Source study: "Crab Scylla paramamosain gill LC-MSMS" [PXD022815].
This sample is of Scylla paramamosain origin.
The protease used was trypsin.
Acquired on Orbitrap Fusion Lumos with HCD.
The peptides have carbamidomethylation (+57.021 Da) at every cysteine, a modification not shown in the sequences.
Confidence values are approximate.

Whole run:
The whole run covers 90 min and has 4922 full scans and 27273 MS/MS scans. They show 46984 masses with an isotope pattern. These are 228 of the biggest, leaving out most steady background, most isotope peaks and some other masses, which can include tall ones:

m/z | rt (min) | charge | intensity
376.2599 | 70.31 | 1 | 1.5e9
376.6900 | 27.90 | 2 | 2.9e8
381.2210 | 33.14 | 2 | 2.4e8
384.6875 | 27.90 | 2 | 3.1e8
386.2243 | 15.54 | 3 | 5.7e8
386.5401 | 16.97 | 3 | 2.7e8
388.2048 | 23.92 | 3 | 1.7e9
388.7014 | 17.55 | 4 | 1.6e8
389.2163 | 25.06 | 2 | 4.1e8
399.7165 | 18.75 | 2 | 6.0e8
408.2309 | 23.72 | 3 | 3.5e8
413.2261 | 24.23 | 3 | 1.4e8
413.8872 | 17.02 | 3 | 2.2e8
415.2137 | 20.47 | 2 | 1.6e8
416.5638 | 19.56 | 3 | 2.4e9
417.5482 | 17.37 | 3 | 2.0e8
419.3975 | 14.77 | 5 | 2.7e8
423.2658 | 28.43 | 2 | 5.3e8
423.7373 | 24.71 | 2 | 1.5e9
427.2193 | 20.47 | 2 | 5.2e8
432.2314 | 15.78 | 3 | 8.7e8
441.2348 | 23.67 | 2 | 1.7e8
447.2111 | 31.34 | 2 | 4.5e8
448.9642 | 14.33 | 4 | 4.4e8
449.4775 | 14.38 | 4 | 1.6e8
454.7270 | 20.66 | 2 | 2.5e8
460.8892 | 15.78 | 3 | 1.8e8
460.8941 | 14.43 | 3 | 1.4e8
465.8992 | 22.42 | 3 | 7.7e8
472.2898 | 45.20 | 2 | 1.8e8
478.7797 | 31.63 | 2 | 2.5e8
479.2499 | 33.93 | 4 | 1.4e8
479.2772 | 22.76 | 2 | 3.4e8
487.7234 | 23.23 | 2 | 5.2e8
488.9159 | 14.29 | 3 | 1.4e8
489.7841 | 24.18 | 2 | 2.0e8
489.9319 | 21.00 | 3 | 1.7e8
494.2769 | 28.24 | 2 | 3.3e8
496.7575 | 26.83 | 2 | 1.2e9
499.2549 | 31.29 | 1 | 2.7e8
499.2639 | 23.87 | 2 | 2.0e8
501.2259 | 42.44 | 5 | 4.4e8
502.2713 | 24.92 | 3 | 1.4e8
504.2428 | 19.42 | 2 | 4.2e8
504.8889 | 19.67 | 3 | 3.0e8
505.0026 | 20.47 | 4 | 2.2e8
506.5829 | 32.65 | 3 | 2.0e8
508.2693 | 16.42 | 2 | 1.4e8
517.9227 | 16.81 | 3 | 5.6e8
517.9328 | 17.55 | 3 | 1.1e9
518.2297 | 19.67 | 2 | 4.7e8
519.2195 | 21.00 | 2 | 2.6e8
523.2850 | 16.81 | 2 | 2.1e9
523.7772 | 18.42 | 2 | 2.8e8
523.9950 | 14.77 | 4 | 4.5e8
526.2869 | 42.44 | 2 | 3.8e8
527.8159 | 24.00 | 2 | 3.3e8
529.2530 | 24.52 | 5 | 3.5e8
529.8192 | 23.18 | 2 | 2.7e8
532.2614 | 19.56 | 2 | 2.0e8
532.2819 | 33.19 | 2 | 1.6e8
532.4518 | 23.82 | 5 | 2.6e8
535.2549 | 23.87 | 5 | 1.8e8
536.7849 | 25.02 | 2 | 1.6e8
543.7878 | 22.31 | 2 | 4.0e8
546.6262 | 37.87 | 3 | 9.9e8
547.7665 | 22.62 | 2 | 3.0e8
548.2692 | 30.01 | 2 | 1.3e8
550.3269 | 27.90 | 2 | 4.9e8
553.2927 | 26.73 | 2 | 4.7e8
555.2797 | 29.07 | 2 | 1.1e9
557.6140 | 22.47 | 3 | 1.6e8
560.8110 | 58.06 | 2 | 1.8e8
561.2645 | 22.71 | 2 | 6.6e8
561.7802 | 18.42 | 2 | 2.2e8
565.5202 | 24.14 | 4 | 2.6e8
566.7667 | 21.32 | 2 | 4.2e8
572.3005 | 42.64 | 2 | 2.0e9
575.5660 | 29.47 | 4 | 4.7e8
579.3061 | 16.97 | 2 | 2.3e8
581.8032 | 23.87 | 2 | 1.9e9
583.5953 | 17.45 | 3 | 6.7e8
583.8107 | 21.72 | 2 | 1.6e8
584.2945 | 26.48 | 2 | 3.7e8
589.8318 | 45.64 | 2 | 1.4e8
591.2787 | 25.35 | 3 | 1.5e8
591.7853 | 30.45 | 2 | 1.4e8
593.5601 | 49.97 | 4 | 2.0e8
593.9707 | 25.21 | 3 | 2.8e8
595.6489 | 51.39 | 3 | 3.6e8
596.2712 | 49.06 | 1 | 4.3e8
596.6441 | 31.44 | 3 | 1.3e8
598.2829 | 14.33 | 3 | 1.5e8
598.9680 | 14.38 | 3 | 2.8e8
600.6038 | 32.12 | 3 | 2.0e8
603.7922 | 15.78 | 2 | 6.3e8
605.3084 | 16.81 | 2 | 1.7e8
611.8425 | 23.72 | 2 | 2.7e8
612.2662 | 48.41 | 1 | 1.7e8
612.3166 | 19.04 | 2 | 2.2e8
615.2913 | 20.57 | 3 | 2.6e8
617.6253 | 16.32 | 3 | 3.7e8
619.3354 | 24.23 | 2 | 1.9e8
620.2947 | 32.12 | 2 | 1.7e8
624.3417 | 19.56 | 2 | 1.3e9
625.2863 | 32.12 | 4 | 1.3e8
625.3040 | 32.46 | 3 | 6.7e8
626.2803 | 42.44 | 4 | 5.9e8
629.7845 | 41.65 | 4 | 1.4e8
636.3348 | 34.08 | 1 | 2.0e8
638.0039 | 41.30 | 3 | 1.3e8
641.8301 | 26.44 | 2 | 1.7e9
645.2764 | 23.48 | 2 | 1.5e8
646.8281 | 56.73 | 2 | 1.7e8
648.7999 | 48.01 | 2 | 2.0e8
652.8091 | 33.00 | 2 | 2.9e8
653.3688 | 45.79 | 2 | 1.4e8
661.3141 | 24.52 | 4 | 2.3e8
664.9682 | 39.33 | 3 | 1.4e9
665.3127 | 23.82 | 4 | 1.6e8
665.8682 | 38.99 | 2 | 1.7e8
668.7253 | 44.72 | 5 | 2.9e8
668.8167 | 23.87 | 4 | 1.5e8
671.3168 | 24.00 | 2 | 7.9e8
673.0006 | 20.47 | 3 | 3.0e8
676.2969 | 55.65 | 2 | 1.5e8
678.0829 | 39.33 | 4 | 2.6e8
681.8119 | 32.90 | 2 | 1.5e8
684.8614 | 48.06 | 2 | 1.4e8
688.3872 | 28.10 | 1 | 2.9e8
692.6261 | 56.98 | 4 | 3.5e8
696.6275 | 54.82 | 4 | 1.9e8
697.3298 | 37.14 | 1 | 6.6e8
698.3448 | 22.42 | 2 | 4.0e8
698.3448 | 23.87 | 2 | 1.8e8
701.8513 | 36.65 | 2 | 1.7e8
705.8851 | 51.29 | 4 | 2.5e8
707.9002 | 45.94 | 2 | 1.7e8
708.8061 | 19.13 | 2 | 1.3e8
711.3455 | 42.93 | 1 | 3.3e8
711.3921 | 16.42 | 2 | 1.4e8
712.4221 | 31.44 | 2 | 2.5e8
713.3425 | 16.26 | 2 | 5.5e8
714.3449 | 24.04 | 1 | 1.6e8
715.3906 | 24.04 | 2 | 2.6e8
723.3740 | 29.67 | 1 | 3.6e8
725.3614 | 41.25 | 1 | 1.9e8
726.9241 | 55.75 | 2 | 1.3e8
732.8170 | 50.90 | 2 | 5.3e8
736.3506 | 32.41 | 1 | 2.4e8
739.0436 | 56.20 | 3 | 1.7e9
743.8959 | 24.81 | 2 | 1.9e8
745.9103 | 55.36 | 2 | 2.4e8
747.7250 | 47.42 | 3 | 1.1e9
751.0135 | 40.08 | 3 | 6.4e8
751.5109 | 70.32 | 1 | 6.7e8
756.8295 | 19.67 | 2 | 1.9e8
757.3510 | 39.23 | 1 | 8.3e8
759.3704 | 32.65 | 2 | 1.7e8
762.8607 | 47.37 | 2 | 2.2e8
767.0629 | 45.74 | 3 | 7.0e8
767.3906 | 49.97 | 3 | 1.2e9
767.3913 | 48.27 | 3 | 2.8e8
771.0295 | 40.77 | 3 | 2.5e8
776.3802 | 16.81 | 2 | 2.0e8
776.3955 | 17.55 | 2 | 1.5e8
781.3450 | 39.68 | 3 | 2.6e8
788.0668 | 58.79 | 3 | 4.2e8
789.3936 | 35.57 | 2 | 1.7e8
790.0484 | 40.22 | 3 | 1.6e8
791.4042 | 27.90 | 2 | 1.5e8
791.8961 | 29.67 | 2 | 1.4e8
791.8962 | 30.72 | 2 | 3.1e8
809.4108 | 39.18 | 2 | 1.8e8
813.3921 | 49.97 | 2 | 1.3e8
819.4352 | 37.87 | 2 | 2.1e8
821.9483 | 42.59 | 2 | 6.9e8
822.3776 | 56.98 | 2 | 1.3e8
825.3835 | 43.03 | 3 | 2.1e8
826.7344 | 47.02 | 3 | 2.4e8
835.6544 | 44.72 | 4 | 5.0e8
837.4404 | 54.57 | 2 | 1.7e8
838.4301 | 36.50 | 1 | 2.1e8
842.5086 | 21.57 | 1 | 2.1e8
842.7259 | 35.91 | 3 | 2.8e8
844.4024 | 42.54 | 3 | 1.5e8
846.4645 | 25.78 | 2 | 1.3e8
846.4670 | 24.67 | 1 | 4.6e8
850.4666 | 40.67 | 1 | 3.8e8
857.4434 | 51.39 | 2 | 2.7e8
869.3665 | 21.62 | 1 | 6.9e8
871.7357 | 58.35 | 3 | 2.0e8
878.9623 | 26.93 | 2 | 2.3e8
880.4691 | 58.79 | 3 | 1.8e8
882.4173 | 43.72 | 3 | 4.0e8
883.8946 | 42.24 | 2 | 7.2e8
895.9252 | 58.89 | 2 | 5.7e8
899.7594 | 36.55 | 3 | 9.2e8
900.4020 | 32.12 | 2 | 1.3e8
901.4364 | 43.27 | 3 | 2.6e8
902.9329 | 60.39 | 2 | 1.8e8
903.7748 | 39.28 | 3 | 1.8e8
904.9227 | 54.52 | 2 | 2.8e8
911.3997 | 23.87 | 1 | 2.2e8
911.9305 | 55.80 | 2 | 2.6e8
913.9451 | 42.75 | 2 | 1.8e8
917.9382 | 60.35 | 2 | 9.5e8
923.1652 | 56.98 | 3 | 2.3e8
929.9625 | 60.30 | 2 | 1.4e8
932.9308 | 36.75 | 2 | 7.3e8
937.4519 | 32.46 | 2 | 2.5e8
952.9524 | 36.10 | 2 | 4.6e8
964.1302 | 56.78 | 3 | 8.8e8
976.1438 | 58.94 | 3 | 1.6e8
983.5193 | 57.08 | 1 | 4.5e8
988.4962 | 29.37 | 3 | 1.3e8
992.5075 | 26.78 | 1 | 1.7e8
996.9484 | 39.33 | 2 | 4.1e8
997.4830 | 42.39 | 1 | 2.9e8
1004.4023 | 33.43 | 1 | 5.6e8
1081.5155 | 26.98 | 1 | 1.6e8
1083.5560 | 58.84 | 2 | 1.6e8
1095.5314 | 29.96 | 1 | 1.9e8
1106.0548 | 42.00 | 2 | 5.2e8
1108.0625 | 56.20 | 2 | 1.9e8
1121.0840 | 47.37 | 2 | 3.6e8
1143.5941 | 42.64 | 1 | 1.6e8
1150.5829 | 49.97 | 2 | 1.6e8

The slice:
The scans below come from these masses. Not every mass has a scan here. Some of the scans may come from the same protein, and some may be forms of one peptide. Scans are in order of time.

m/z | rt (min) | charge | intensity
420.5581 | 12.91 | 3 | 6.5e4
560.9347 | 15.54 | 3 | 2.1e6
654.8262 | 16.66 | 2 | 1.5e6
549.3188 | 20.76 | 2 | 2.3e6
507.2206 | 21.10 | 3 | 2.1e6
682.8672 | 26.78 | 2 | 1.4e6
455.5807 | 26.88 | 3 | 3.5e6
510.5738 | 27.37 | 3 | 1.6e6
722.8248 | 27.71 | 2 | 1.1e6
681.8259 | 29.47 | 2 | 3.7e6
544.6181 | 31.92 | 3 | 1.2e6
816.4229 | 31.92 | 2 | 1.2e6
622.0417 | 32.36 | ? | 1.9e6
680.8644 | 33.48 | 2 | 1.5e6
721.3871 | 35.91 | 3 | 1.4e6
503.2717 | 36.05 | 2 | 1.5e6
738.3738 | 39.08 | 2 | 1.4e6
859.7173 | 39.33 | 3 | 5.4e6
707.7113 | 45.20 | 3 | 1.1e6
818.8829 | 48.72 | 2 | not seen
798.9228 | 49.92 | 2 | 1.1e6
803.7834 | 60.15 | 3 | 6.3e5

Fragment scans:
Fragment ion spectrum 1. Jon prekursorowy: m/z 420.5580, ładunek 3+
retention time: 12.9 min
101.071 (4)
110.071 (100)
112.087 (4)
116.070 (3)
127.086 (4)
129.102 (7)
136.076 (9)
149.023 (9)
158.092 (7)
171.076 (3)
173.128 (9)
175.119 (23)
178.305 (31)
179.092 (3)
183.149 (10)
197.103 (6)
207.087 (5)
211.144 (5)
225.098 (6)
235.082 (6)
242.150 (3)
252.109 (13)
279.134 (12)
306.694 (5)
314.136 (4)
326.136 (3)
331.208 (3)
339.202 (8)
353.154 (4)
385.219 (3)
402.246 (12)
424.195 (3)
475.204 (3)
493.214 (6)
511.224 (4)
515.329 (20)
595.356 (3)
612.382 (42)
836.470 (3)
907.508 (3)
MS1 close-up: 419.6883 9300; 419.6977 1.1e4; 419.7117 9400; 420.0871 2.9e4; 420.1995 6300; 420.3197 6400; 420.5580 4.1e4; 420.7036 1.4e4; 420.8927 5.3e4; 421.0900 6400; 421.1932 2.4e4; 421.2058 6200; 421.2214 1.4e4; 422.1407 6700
Assignment: HNTASHPLQVR
Match probability: 0.99
From: Uncharacterized protein (O3P69_018790, A0AAW0SRS4)
Ion assignments: immonium Q (101.071), immonium H (110.071), immonium R-NH3 (112.087), y1-NH3 (158.092), y1 (175.119), int. PL-CO (183.149), int. SH-CO (197.103), int. SH-H2O (207.087), int. PL (211.144), int. SH (225.098), b2-NH3 (235.082), int. LQ (242.150), b2 (252.109), y5++ (306.694), int. PLQ (339.202), b3 (353.154), y3-NH3 (385.219), y3 (402.246), b4 (424.195), b5-H2O (493.214), b5 (511.224), y4 (515.329), y5-NH3 (595.356), y5 (612.382), y7 (836.470), y8 (907.508)

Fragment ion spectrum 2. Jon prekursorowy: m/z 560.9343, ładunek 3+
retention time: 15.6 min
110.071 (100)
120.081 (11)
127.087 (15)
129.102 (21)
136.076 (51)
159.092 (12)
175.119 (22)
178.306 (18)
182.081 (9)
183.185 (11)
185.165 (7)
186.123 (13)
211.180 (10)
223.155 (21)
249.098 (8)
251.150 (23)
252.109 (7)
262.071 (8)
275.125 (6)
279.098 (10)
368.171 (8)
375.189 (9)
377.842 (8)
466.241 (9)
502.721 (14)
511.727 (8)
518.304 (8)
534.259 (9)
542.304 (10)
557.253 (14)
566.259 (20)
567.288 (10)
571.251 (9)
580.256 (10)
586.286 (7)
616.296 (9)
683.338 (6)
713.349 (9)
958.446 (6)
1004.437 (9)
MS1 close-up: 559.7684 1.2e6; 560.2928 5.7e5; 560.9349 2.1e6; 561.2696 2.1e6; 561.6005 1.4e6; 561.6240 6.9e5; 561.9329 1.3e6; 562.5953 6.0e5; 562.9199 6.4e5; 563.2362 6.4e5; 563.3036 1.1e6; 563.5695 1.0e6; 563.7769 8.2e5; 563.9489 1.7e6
Assignment: HLM(+15.99)NNHTGTHILNY
Match probability: 0.60
From: Alanine--tRNA ligase (O3P69_010690, A0AAW0TF76), if the peptide is right
Ion assignments: immonium H (110.071), immonium Y (136.076), y1 (182.081), a2 (223.155), b2 (251.150), int. NH (252.109), y2-NH3 (279.098), b9-H2O++ (502.721), b9++ (511.727), b10-H2O++ (571.251), b10++ (580.256), b9-CH4SO (958.446), b9-H2O (1004.437)

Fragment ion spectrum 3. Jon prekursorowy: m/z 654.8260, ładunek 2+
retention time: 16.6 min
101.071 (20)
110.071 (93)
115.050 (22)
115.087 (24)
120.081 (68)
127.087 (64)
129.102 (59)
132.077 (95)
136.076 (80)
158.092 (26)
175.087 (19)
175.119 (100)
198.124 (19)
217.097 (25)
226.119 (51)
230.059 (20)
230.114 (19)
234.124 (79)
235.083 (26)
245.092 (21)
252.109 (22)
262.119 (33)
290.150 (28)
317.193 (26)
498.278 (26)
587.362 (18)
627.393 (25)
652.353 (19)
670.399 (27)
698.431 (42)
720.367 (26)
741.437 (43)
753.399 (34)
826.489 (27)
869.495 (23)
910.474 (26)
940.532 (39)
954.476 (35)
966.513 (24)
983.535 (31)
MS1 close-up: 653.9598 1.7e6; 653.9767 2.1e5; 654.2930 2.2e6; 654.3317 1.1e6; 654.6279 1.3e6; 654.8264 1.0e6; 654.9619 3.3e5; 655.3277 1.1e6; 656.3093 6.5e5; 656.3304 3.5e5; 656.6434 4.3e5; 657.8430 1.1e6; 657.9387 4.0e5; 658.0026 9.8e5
Assignment: NFNQAM(+15.99)VK(+43.01)AAR
Match probability: 0.30
From: 3-oxoacid CoA-transferase (O3P69_010005, A0AAW0SNW3), if the peptide is right
Ion assignments: immonium Q (101.071), immonium F (120.081), y1-NH3 (158.092), y1 (175.119), a2 (234.124), b2-NH3 (245.092), b2 (262.119), y3 (317.193), y5 (587.362), y6-CH4SO (670.399), y7-CH4SO (741.437), y8-CH4SO (869.495), y9-CH4SO (983.535)

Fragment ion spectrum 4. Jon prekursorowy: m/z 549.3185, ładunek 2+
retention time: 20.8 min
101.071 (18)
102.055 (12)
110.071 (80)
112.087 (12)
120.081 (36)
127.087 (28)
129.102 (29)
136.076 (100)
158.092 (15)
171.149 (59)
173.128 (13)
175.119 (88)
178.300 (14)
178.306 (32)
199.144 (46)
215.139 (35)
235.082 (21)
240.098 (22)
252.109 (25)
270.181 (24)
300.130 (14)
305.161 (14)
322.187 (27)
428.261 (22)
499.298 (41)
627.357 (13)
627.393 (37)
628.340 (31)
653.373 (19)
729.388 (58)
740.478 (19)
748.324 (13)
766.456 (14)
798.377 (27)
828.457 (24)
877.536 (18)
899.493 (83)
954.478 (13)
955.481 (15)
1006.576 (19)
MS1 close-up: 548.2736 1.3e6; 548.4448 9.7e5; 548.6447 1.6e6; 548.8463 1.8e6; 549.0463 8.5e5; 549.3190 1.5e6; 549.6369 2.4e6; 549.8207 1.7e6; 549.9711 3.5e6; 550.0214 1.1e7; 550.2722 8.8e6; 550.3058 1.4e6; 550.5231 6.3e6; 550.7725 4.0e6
Assignment: VVAVTGPEAVR
Match probability: 0.99
From: Alanine--tRNA ligase (O3P69_010690, A0AAW0TF76)
Ion assignments: immonium E (102.055), immonium R-NH3 (112.087), y1-NH3 (158.092), a2 (171.149), y1 (175.119), b2 (199.144), b3 (270.181), y6 (628.340), y7 (729.388), y8 (828.457), y9 (899.493)

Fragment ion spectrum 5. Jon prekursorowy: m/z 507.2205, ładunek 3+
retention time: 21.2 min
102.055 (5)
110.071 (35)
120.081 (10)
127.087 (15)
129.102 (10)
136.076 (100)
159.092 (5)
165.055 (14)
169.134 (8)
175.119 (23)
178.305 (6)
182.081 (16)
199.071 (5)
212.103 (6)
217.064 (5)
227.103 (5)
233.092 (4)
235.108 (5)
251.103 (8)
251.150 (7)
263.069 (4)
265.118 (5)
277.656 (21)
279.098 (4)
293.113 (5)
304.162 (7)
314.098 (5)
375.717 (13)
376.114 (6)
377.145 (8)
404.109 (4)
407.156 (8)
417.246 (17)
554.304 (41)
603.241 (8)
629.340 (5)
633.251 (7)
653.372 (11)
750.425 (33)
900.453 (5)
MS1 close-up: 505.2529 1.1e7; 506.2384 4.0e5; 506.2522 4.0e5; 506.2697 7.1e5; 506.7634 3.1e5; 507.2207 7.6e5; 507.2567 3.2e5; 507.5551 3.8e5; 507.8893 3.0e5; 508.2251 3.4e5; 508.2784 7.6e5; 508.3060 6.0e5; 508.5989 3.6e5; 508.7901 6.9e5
Assignment: M(+15.99)DDYNDPVHLER
Match probability: 0.99
From: GPR158/179 extracellular domain-containing protein (O3P69_010190, A0AAW0TT73)
Ion assignments: immonium E (102.055), immonium H (110.071), immonium Y (136.076), y1 (175.119), b2-CH4SO (199.071), int. DY-CO (251.103), int. HL (251.150), b2 (263.069), y4++ (277.656), int. DY (279.098), y2 (304.162), b3-CH4SO (314.098), y6++ (375.717), y3 (417.246), y4 (554.304), y5 (653.372), y6 (750.425)

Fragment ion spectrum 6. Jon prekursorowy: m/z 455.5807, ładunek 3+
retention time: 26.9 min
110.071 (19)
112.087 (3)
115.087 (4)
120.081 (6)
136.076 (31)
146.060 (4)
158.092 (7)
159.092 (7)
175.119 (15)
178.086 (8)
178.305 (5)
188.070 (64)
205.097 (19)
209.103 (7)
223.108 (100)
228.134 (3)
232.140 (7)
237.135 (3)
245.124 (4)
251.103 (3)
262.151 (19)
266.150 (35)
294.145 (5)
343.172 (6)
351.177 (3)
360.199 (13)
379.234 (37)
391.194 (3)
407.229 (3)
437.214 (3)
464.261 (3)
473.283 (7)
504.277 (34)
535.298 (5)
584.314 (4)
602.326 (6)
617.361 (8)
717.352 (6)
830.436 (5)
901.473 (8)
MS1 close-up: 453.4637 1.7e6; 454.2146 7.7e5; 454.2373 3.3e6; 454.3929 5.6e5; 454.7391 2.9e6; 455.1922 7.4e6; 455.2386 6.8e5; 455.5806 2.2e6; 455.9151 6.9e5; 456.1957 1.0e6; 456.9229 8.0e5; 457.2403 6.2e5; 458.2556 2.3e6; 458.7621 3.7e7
Assignment: LNVHAIDELQGR
Match probability: 0.99
From: Alanine--tRNA ligase (O3P69_010690, A0AAW0TF76)
Ion assignments: immonium H (110.071), immonium R-NH3 (112.087), y1-NH3 (158.092), y1 (175.119), b2 (228.134), y2 (232.140), y3-NH3 (343.172), int. NVH (351.177), y3 (360.199), int. HAID (437.214), b4 (464.261), y4 (473.283), b5 (535.298), y5-H2O (584.314), y5 (602.326), y6 (717.352), y7 (830.436), y8 (901.473)

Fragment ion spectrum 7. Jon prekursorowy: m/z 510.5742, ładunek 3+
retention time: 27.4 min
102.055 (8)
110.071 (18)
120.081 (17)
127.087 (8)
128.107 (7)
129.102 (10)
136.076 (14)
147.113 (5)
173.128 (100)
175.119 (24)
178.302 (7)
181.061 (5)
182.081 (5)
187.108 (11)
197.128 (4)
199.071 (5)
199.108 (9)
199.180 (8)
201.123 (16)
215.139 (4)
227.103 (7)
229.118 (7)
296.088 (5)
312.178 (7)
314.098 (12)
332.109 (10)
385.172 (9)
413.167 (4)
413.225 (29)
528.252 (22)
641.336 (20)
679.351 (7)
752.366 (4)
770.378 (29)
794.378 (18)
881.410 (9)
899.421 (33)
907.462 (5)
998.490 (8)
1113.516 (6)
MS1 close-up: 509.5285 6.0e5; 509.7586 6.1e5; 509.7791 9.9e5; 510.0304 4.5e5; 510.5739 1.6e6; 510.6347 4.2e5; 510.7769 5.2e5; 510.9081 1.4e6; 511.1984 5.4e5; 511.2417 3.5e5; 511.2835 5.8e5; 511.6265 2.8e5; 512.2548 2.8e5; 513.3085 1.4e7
Assignment: SIESDVEEIDTHR
Match probability: 0.99
From: Neuroglian (O3P69_003698, A0AAW0UF96)
Ion assignments: immonium E (102.055), immonium H (110.071), a2 (173.128), y1 (175.119), b2 (201.123), int. VE (229.118), y2 (312.178), int. ESD-H2O (314.098), int. ESD (332.109), y3 (413.225), y4 (528.252), y5 (641.336), y6-H2O (752.366), y6 (770.378), y7-H2O (881.410), y7 (899.421), y8 (998.490), y9 (1113.516)

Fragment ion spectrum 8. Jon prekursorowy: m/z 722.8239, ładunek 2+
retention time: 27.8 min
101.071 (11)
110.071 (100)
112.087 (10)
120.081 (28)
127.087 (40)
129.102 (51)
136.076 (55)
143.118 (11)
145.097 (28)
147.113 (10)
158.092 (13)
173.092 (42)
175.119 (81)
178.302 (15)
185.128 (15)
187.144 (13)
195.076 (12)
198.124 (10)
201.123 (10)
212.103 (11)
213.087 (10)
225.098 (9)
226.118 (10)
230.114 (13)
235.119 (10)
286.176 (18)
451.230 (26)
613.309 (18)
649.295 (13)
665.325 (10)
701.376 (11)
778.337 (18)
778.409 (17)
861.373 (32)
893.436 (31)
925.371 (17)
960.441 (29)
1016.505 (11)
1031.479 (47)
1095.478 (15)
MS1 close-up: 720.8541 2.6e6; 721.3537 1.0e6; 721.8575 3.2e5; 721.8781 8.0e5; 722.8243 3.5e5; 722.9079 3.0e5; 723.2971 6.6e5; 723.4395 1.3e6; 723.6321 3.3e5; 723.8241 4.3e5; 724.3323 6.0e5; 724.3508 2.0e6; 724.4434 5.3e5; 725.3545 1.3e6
Assignment: TAIAVM(+15.99)EM(+15.99)DFER
Match probability: 0.90
From: GPR158/179 extracellular domain-containing protein (O3P69_010190, A0AAW0TT73)
Ion assignments: immonium R-NH3 (112.087), immonium F (120.081), a2 (145.097), y1-NH3 (158.092), b2 (173.092), y1 (175.119), b3 (286.176), y3 (451.230), y5-CH4SO (649.295), y6-CH4SO (778.337), b8-H2O (861.373), y7-CH4SO (925.371), y9-CH4SO (1095.478)

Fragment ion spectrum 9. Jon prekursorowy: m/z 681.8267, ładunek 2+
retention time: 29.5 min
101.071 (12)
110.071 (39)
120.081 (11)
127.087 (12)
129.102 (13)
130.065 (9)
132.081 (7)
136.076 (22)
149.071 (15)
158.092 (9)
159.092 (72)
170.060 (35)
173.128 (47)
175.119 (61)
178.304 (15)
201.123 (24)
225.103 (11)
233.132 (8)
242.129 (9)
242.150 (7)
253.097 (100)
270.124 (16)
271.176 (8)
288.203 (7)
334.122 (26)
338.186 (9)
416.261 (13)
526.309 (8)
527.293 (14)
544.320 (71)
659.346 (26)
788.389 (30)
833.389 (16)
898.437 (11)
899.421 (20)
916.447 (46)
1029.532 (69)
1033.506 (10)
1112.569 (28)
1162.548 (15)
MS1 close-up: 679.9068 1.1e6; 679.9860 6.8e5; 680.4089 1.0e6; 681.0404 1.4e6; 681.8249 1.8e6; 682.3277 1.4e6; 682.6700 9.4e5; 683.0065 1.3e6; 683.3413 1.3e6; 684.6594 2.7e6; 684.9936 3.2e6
Assignment: WM(+15.99)IQEDQGALR
Match probability: 0.99
From: Neuroglian (O3P69_003698, A0AAW0UF96)
Ion assignments: immonium Q (101.071), y1-NH3 (158.092), immonium W (159.092), y1 (175.119), int. IQ (242.150), b2-CH4SO (270.124), y2-NH3 (271.176), y2 (288.203), b2 (334.122), y4 (416.261), y5-NH3 (527.293), y5 (544.320), y6 (659.346), y7 (788.389), y8-H2O (898.437), y8-NH3 (899.421), y8 (916.447), y9 (1029.532), y10-CH4SO (1112.569)

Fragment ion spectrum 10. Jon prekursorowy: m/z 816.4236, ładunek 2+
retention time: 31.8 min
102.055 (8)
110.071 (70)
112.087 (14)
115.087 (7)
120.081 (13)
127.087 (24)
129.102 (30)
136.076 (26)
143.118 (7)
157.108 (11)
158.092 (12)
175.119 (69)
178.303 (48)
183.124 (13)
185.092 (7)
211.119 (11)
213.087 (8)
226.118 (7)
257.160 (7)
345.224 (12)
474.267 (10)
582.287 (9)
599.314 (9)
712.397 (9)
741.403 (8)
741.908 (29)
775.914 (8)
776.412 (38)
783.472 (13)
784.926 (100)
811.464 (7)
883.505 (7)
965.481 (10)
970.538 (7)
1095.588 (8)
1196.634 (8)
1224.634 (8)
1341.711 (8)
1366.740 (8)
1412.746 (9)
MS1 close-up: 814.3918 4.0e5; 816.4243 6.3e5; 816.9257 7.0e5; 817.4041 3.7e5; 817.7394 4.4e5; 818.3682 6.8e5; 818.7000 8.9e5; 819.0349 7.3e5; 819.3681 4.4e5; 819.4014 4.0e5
Assignment: RALEELVAM(+15.99)EEAVR
Match probability: 0.90
From: Alkaline phosphatase (O3P69_009285, A0AAW0TCH3)
Ion assignments: immonium E (102.055), immonium R-NH3 (112.087), y1-H2O (157.108), y1-NH3 (158.092), y1 (175.119), b2-NH3 (211.119), y2-NH3 (257.160), y3 (345.224), y4 (474.267), b5-NH3 (582.287), b5 (599.314), b6 (712.397), a7 (783.472), b7 (811.464)

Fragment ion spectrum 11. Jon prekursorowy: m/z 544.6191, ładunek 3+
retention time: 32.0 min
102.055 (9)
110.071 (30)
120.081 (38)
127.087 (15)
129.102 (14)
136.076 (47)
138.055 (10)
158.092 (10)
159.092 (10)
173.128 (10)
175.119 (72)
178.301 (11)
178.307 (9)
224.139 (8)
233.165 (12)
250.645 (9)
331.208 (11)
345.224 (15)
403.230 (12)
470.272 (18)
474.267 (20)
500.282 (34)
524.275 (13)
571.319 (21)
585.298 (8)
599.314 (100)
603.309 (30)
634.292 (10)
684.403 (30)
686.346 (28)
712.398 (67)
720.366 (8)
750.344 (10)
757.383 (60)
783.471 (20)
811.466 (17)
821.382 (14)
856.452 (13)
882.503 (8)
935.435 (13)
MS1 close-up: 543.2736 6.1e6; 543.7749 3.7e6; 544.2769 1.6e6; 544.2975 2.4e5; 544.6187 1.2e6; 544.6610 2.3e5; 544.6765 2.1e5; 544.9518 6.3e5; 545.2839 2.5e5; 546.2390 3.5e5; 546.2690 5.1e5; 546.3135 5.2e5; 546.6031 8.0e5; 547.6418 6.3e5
The same neutral mass as scan 10, in a different charge state and at about the same time. Recurring here: that scan's b5, b6, b7, y1, y3 and y4.
Assignment: RALEELVAM(+15.99)EEAVR
Match probability: 0.99
From: Alkaline phosphatase (O3P69_009285, A0AAW0TCH3)
Ion assignments: immonium E (102.055), y1-NH3 (158.092), y1 (175.119), y3 (345.224), b4 (470.272), y4 (474.267), a5 (571.319), y5-H2O (585.298), b5 (599.314), y5 (603.309), a6 (684.403), y6-CH4SO (686.346), b6 (712.398), b13-H2O++ (720.366), y6 (750.344), y7-CH4SO (757.383), a7 (783.471), b7 (811.466), y7 (821.382), y8-CH4SO (856.452), b8 (882.503)

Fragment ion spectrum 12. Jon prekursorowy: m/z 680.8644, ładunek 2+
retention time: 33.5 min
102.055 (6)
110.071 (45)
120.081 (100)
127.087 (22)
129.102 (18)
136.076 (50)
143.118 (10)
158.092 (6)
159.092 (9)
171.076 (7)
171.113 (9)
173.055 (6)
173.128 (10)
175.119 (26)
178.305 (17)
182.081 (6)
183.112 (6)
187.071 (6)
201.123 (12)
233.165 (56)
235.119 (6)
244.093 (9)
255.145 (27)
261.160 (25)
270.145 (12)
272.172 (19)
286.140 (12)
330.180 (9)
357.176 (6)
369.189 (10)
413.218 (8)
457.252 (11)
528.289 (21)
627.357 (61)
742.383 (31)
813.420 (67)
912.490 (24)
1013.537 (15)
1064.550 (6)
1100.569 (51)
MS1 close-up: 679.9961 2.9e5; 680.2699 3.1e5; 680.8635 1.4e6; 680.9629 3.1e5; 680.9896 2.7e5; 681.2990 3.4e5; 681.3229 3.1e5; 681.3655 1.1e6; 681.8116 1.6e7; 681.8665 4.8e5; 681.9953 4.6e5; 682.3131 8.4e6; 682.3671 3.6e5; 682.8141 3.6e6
Assignment: FLSTVADVAANPR
Match probability: 0.99
From: GPR158/179 extracellular domain-containing protein (O3P69_010190, A0AAW0TT73)
Ion assignments: immonium F (120.081), int. VA-CO (143.118), y1-NH3 (158.092), int. VA (171.113), int. LS-CO (173.128), y1 (175.119), int. LS-H2O (183.112), int. AD (187.071), int. LS (201.123), a2 (233.165), y2-NH3 (255.145), b2 (261.160), y2 (272.172), int. VAD (286.140), b3-H2O (330.180), int. ADVA (357.176), y3-NH3 (369.189), y4 (457.252), y5 (528.289), y6 (627.357), y7 (742.383), y8 (813.420), y9 (912.490), y10 (1013.537), y11 (1100.569)

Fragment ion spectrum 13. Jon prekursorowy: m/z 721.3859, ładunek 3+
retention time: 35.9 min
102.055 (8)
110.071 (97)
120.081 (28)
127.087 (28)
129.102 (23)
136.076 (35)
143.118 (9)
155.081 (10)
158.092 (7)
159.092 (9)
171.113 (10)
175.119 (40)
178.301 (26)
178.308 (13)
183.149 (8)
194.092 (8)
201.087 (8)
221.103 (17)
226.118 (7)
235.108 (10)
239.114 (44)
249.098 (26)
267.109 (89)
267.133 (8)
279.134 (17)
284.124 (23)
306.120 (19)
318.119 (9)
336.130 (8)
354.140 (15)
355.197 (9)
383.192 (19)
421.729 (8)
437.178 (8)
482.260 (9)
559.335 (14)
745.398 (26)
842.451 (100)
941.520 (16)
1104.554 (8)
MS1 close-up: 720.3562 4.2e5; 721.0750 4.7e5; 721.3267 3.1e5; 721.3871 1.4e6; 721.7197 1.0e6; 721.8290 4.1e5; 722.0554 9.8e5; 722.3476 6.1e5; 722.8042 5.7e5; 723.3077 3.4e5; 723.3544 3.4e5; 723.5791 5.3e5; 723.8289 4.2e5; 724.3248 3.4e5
Assignment: AVK(+43.01)HLGNAGGSSVVPGEVVWR
Match probability: 0.35
From: Alanine--tRNA ligase (O3P69_010690, A0AAW0TF76), if the peptide is right
Ion assignments: immonium E (102.055), immonium H (110.071), a2 (143.118), y1-NH3 (158.092), immonium W (159.092), b2 (171.113), y1 (175.119), int. PGE (284.124), int. VPGE (383.192), y7++ (421.729), int. PGEVV (482.260), y4 (559.335), y6 (745.398), y7 (842.451), y8 (941.520), b12-H2O (1104.554)

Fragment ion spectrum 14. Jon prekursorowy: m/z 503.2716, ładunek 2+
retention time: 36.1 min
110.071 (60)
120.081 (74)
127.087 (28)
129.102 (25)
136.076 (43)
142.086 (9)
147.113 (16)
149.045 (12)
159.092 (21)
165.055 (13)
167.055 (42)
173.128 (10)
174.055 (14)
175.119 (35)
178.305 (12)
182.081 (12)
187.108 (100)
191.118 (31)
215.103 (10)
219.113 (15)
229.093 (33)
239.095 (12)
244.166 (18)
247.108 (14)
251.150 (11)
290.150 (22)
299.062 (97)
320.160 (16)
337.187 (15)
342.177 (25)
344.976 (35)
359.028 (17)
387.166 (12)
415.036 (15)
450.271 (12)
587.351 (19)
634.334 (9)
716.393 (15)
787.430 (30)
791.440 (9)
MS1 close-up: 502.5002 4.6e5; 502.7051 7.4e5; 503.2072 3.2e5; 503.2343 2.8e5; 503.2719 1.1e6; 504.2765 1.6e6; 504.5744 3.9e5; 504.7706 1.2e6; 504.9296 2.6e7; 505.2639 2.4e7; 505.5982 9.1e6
Assignment: AFAEALLDR
Match probability: 0.98
From: 15-hydroxyprostaglandin dehydrogenase [NAD(+)] (O3P69_006842, A0AAW0U176)
Ion assignments: immonium F (120.081), y1 (175.119), a2 (191.118), b2 (219.113), b3 (290.150), y5 (587.351), b7 (716.393), y7 (787.430)

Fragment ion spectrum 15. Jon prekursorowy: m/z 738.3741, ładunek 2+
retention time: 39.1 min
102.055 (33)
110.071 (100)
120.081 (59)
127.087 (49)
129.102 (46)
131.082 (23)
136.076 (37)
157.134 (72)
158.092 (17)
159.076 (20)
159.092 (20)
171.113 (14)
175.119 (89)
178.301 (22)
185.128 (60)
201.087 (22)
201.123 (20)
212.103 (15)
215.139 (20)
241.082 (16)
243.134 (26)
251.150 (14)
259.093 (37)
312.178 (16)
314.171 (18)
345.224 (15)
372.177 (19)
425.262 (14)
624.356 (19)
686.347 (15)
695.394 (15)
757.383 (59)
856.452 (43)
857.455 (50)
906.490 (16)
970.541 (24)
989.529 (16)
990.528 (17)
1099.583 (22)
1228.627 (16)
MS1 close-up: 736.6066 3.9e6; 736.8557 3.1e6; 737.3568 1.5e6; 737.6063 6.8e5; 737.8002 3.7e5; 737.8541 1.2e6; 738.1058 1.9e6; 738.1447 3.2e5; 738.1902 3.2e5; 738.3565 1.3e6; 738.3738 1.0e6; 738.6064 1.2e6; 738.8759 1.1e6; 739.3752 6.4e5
Against scan 11, the neutral mass is about 156.10 Da lighter. Shared peaks include scan 11's y1 and y3. Shifted by that mass: scan 11's b4 to 314.171 (b3 here).
Assignment: ALEELVAM(+15.99)EEAVR
Match probability: 0.90
From: Alkaline phosphatase (O3P69_009285, A0AAW0TCH3)
Ion assignments: immonium E (102.055), a2 (157.134), y1-NH3 (158.092), y1 (175.119), b2 (185.128), b3 (314.171), y3 (345.224), int. LEE (372.177), y6-CH4SO (686.347), y7-CH4SO (757.383), y8-CH4SO (856.452)

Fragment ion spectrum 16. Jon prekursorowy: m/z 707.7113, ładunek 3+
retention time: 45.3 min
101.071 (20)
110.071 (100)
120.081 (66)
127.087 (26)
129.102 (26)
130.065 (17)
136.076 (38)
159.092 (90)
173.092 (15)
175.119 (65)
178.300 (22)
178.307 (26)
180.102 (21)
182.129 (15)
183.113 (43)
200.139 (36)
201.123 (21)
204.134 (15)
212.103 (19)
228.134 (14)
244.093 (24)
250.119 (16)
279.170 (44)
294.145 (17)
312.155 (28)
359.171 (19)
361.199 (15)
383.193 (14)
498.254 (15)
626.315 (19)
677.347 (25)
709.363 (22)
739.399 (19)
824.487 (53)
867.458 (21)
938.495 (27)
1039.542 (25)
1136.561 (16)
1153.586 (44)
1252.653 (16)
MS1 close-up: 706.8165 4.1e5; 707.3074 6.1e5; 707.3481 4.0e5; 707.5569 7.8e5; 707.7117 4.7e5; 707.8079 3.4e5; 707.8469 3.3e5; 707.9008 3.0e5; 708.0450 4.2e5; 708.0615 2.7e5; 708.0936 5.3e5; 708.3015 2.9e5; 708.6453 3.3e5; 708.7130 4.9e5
Assignment: QVTALLDQVNTAQIQHWR
Match probability: 0.99
From: Alanine--tRNA ligase (O3P69_010690, A0AAW0TF76)
Ion assignments: a1 (101.071), immonium H (110.071), immonium W (159.092), int. TA (173.092), y1 (175.119), int. VT-H2O (183.113), a2 (200.139), int. VT (201.123), b2 (228.134), int. DQ (244.093), b3-NH3 (312.155), y2 (361.199), b4-NH3 (383.193), y3 (498.254), y4 (626.315), y5 (739.399), y6 (867.458), y7 (938.495), y8 (1039.542), y9-NH3 (1136.561), y9 (1153.586), y10 (1252.653)

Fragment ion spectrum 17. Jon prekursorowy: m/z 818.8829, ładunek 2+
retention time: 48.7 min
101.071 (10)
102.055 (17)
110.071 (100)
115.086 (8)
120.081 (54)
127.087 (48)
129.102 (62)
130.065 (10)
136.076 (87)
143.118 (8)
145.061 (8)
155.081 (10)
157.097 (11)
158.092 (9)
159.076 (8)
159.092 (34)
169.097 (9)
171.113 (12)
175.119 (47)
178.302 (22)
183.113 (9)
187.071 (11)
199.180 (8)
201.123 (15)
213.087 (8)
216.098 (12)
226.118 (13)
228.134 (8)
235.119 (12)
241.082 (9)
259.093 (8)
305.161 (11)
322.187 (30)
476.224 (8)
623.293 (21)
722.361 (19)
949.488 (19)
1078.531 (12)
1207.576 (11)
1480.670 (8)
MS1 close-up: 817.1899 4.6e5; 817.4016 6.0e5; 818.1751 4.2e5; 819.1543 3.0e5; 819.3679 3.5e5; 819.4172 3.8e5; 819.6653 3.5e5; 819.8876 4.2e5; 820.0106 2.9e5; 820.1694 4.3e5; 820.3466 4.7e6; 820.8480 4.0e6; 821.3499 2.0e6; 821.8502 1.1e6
Assignment: GVSGEEENLVWDRF
Match probability: 0.99
From: Alkaline phosphatase (O3P69_009285, A0AAW0TCH3)
Ion assignments: immonium E (102.055), immonium F (120.081), a2 (129.102), b2 (157.097), immonium W (159.092), b3-H2O (226.118), y2-NH3 (305.161), y2 (322.187), y4 (623.293), y5 (722.361), y7 (949.488), y8 (1078.531), y9 (1207.576), y12 (1480.670)

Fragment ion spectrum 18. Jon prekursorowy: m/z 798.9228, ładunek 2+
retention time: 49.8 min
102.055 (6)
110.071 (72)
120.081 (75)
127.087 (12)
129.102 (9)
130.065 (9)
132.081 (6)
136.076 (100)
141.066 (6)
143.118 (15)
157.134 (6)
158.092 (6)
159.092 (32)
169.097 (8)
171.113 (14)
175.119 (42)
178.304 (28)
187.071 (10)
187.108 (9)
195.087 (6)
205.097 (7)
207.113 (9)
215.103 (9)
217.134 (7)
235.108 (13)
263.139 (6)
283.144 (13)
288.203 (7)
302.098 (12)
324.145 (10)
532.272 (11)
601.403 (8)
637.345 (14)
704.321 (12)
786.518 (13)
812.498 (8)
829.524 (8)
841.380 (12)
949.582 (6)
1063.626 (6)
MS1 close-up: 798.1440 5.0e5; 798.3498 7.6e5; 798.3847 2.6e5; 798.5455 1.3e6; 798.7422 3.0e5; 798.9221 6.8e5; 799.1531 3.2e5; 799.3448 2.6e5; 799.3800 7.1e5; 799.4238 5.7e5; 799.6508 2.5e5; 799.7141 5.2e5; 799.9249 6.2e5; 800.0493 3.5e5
Assignment: unidentified

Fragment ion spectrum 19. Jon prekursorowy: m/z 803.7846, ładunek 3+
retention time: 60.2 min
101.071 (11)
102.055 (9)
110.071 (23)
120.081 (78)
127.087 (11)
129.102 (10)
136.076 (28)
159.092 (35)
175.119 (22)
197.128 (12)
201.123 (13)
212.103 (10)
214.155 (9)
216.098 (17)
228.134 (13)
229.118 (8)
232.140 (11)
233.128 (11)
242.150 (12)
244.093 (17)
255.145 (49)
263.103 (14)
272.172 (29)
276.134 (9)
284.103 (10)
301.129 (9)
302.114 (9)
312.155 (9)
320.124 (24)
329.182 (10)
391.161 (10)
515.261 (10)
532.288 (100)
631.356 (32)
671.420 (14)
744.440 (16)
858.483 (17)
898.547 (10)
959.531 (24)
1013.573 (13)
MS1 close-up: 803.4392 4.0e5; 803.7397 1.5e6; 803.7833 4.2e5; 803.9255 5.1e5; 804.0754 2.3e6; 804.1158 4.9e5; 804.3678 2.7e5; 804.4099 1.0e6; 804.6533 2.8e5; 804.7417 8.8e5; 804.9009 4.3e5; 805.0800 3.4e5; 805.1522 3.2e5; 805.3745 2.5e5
Assignment: QILLITDGEVTNVDQVVQLVGR
Match probability: 0.90
From: Uncharacterized protein (O3P69_018790, A0AAW0SRS4)
Ion assignments: a1 (101.071), immonium E (102.055), y1 (175.119), a2 (214.155), y2 (232.140), b2 (242.150), y6 (671.420), y8 (898.547), y9 (1013.573)
Probably co-isolated: FDGALNVDLTEFQTNLVPYPR [z=3] - b2 (263.103), y2 (272.172), b3 (320.124), b4 (391.161), y4 (532.288), y5 (631.356), y6 (744.440), y7 (858.483), y8 (959.531)

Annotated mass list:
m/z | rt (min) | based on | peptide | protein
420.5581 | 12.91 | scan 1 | HNTASHPLQVR | Uncharacterized protein (A0AAW0SRS4)
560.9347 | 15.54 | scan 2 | HLM(+15.99)NNHTGTHILNY (uncertain) | Alanine--tRNA ligase (A0AAW0TF76), if the peptide is right
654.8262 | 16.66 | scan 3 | NFNQAM(+15.99)VK(+43.01)AAR (only a guess) | 3-oxoacid CoA-transferase (A0AAW0SNW3), if the peptide is right
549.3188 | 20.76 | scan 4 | VVAVTGPEAVR | Alanine--tRNA ligase (A0AAW0TF76)
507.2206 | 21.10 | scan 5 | M(+15.99)DDYNDPVHLER | GPR158/179 extracellular domain-containing protein (A0AAW0TT73)
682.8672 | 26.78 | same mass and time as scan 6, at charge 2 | LNVHAIDELQGR | Alanine--tRNA ligase (A0AAW0TF76)
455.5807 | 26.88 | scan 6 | LNVHAIDELQGR | Alanine--tRNA ligase (A0AAW0TF76)
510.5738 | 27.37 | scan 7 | SIESDVEEIDTHR | Neuroglian (A0AAW0UF96)
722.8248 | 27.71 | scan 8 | TAIAVM(+15.99)EM(+15.99)DFER | GPR158/179 extracellular domain-containing protein (A0AAW0TT73)
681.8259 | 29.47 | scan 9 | WM(+15.99)IQEDQGALR | Neuroglian (A0AAW0UF96)
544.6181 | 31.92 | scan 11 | RALEELVAM(+15.99)EEAVR | Alkaline phosphatase (A0AAW0TCH3)
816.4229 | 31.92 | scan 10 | RALEELVAM(+15.99)EEAVR | Alkaline phosphatase (A0AAW0TCH3)
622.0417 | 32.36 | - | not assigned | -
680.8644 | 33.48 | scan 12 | FLSTVADVAANPR | GPR158/179 extracellular domain-containing protein (A0AAW0TT73)
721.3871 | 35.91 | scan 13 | AVK(+43.01)HLGNAGGSSVVPGEVVWR (only a guess) | Alanine--tRNA ligase (A0AAW0TF76), if the peptide is right
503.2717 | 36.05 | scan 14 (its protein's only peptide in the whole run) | AFAEALLDR | 15-hydroxyprostaglandin dehydrogenase [NAD(+)] (A0AAW0U176) (rests on one peptide)
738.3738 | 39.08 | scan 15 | ALEELVAM(+15.99)EEAVR | Alkaline phosphatase (A0AAW0TCH3)
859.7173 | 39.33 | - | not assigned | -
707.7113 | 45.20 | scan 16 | QVTALLDQVNTAQIQHWR | Alanine--tRNA ligase (A0AAW0TF76)
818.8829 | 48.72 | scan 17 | GVSGEEENLVWDRF | Alkaline phosphatase (A0AAW0TCH3)
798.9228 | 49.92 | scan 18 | not assigned | -
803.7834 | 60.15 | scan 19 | QILLITDGEVTNVDQVVQLVGR | Uncharacterized protein (A0AAW0SRS4)

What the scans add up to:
- Scans 1 and 19: 2 peptides of Uncharacterized protein (O3P69_018790, A0AAW0SRS4). These scans cover residues 61-71 and 400-421 of its 546 residues.
- Scans 4, 6 and 16: 3 peptides of Alanine--tRNA ligase (O3P69_010690, A0AAW0TF76). These scans cover residues 485-496, 772-782 and 814-831 of its 1220 residues. Scans 2 and 13 may belong here too.
- Scans 5, 8 and 12: 3 peptides of GPR158/179 extracellular domain-containing protein (O3P69_010190, A0AAW0TT73). These scans cover residues 126-138, 174-185 and 309-320 of its 803 residues.
- Scans 7 and 9: 2 peptides of Neuroglian (O3P69_003698, A0AAW0UF96). These scans cover residues 189-199 and 1125-1137 of its 1147 residues.
- Scans 10, 11, 15 and 17: 3 peptides of Alkaline phosphatase (O3P69_009285, A0AAW0TCH3). These scans cover residues 85-98 and 341-354 of its 606 residues.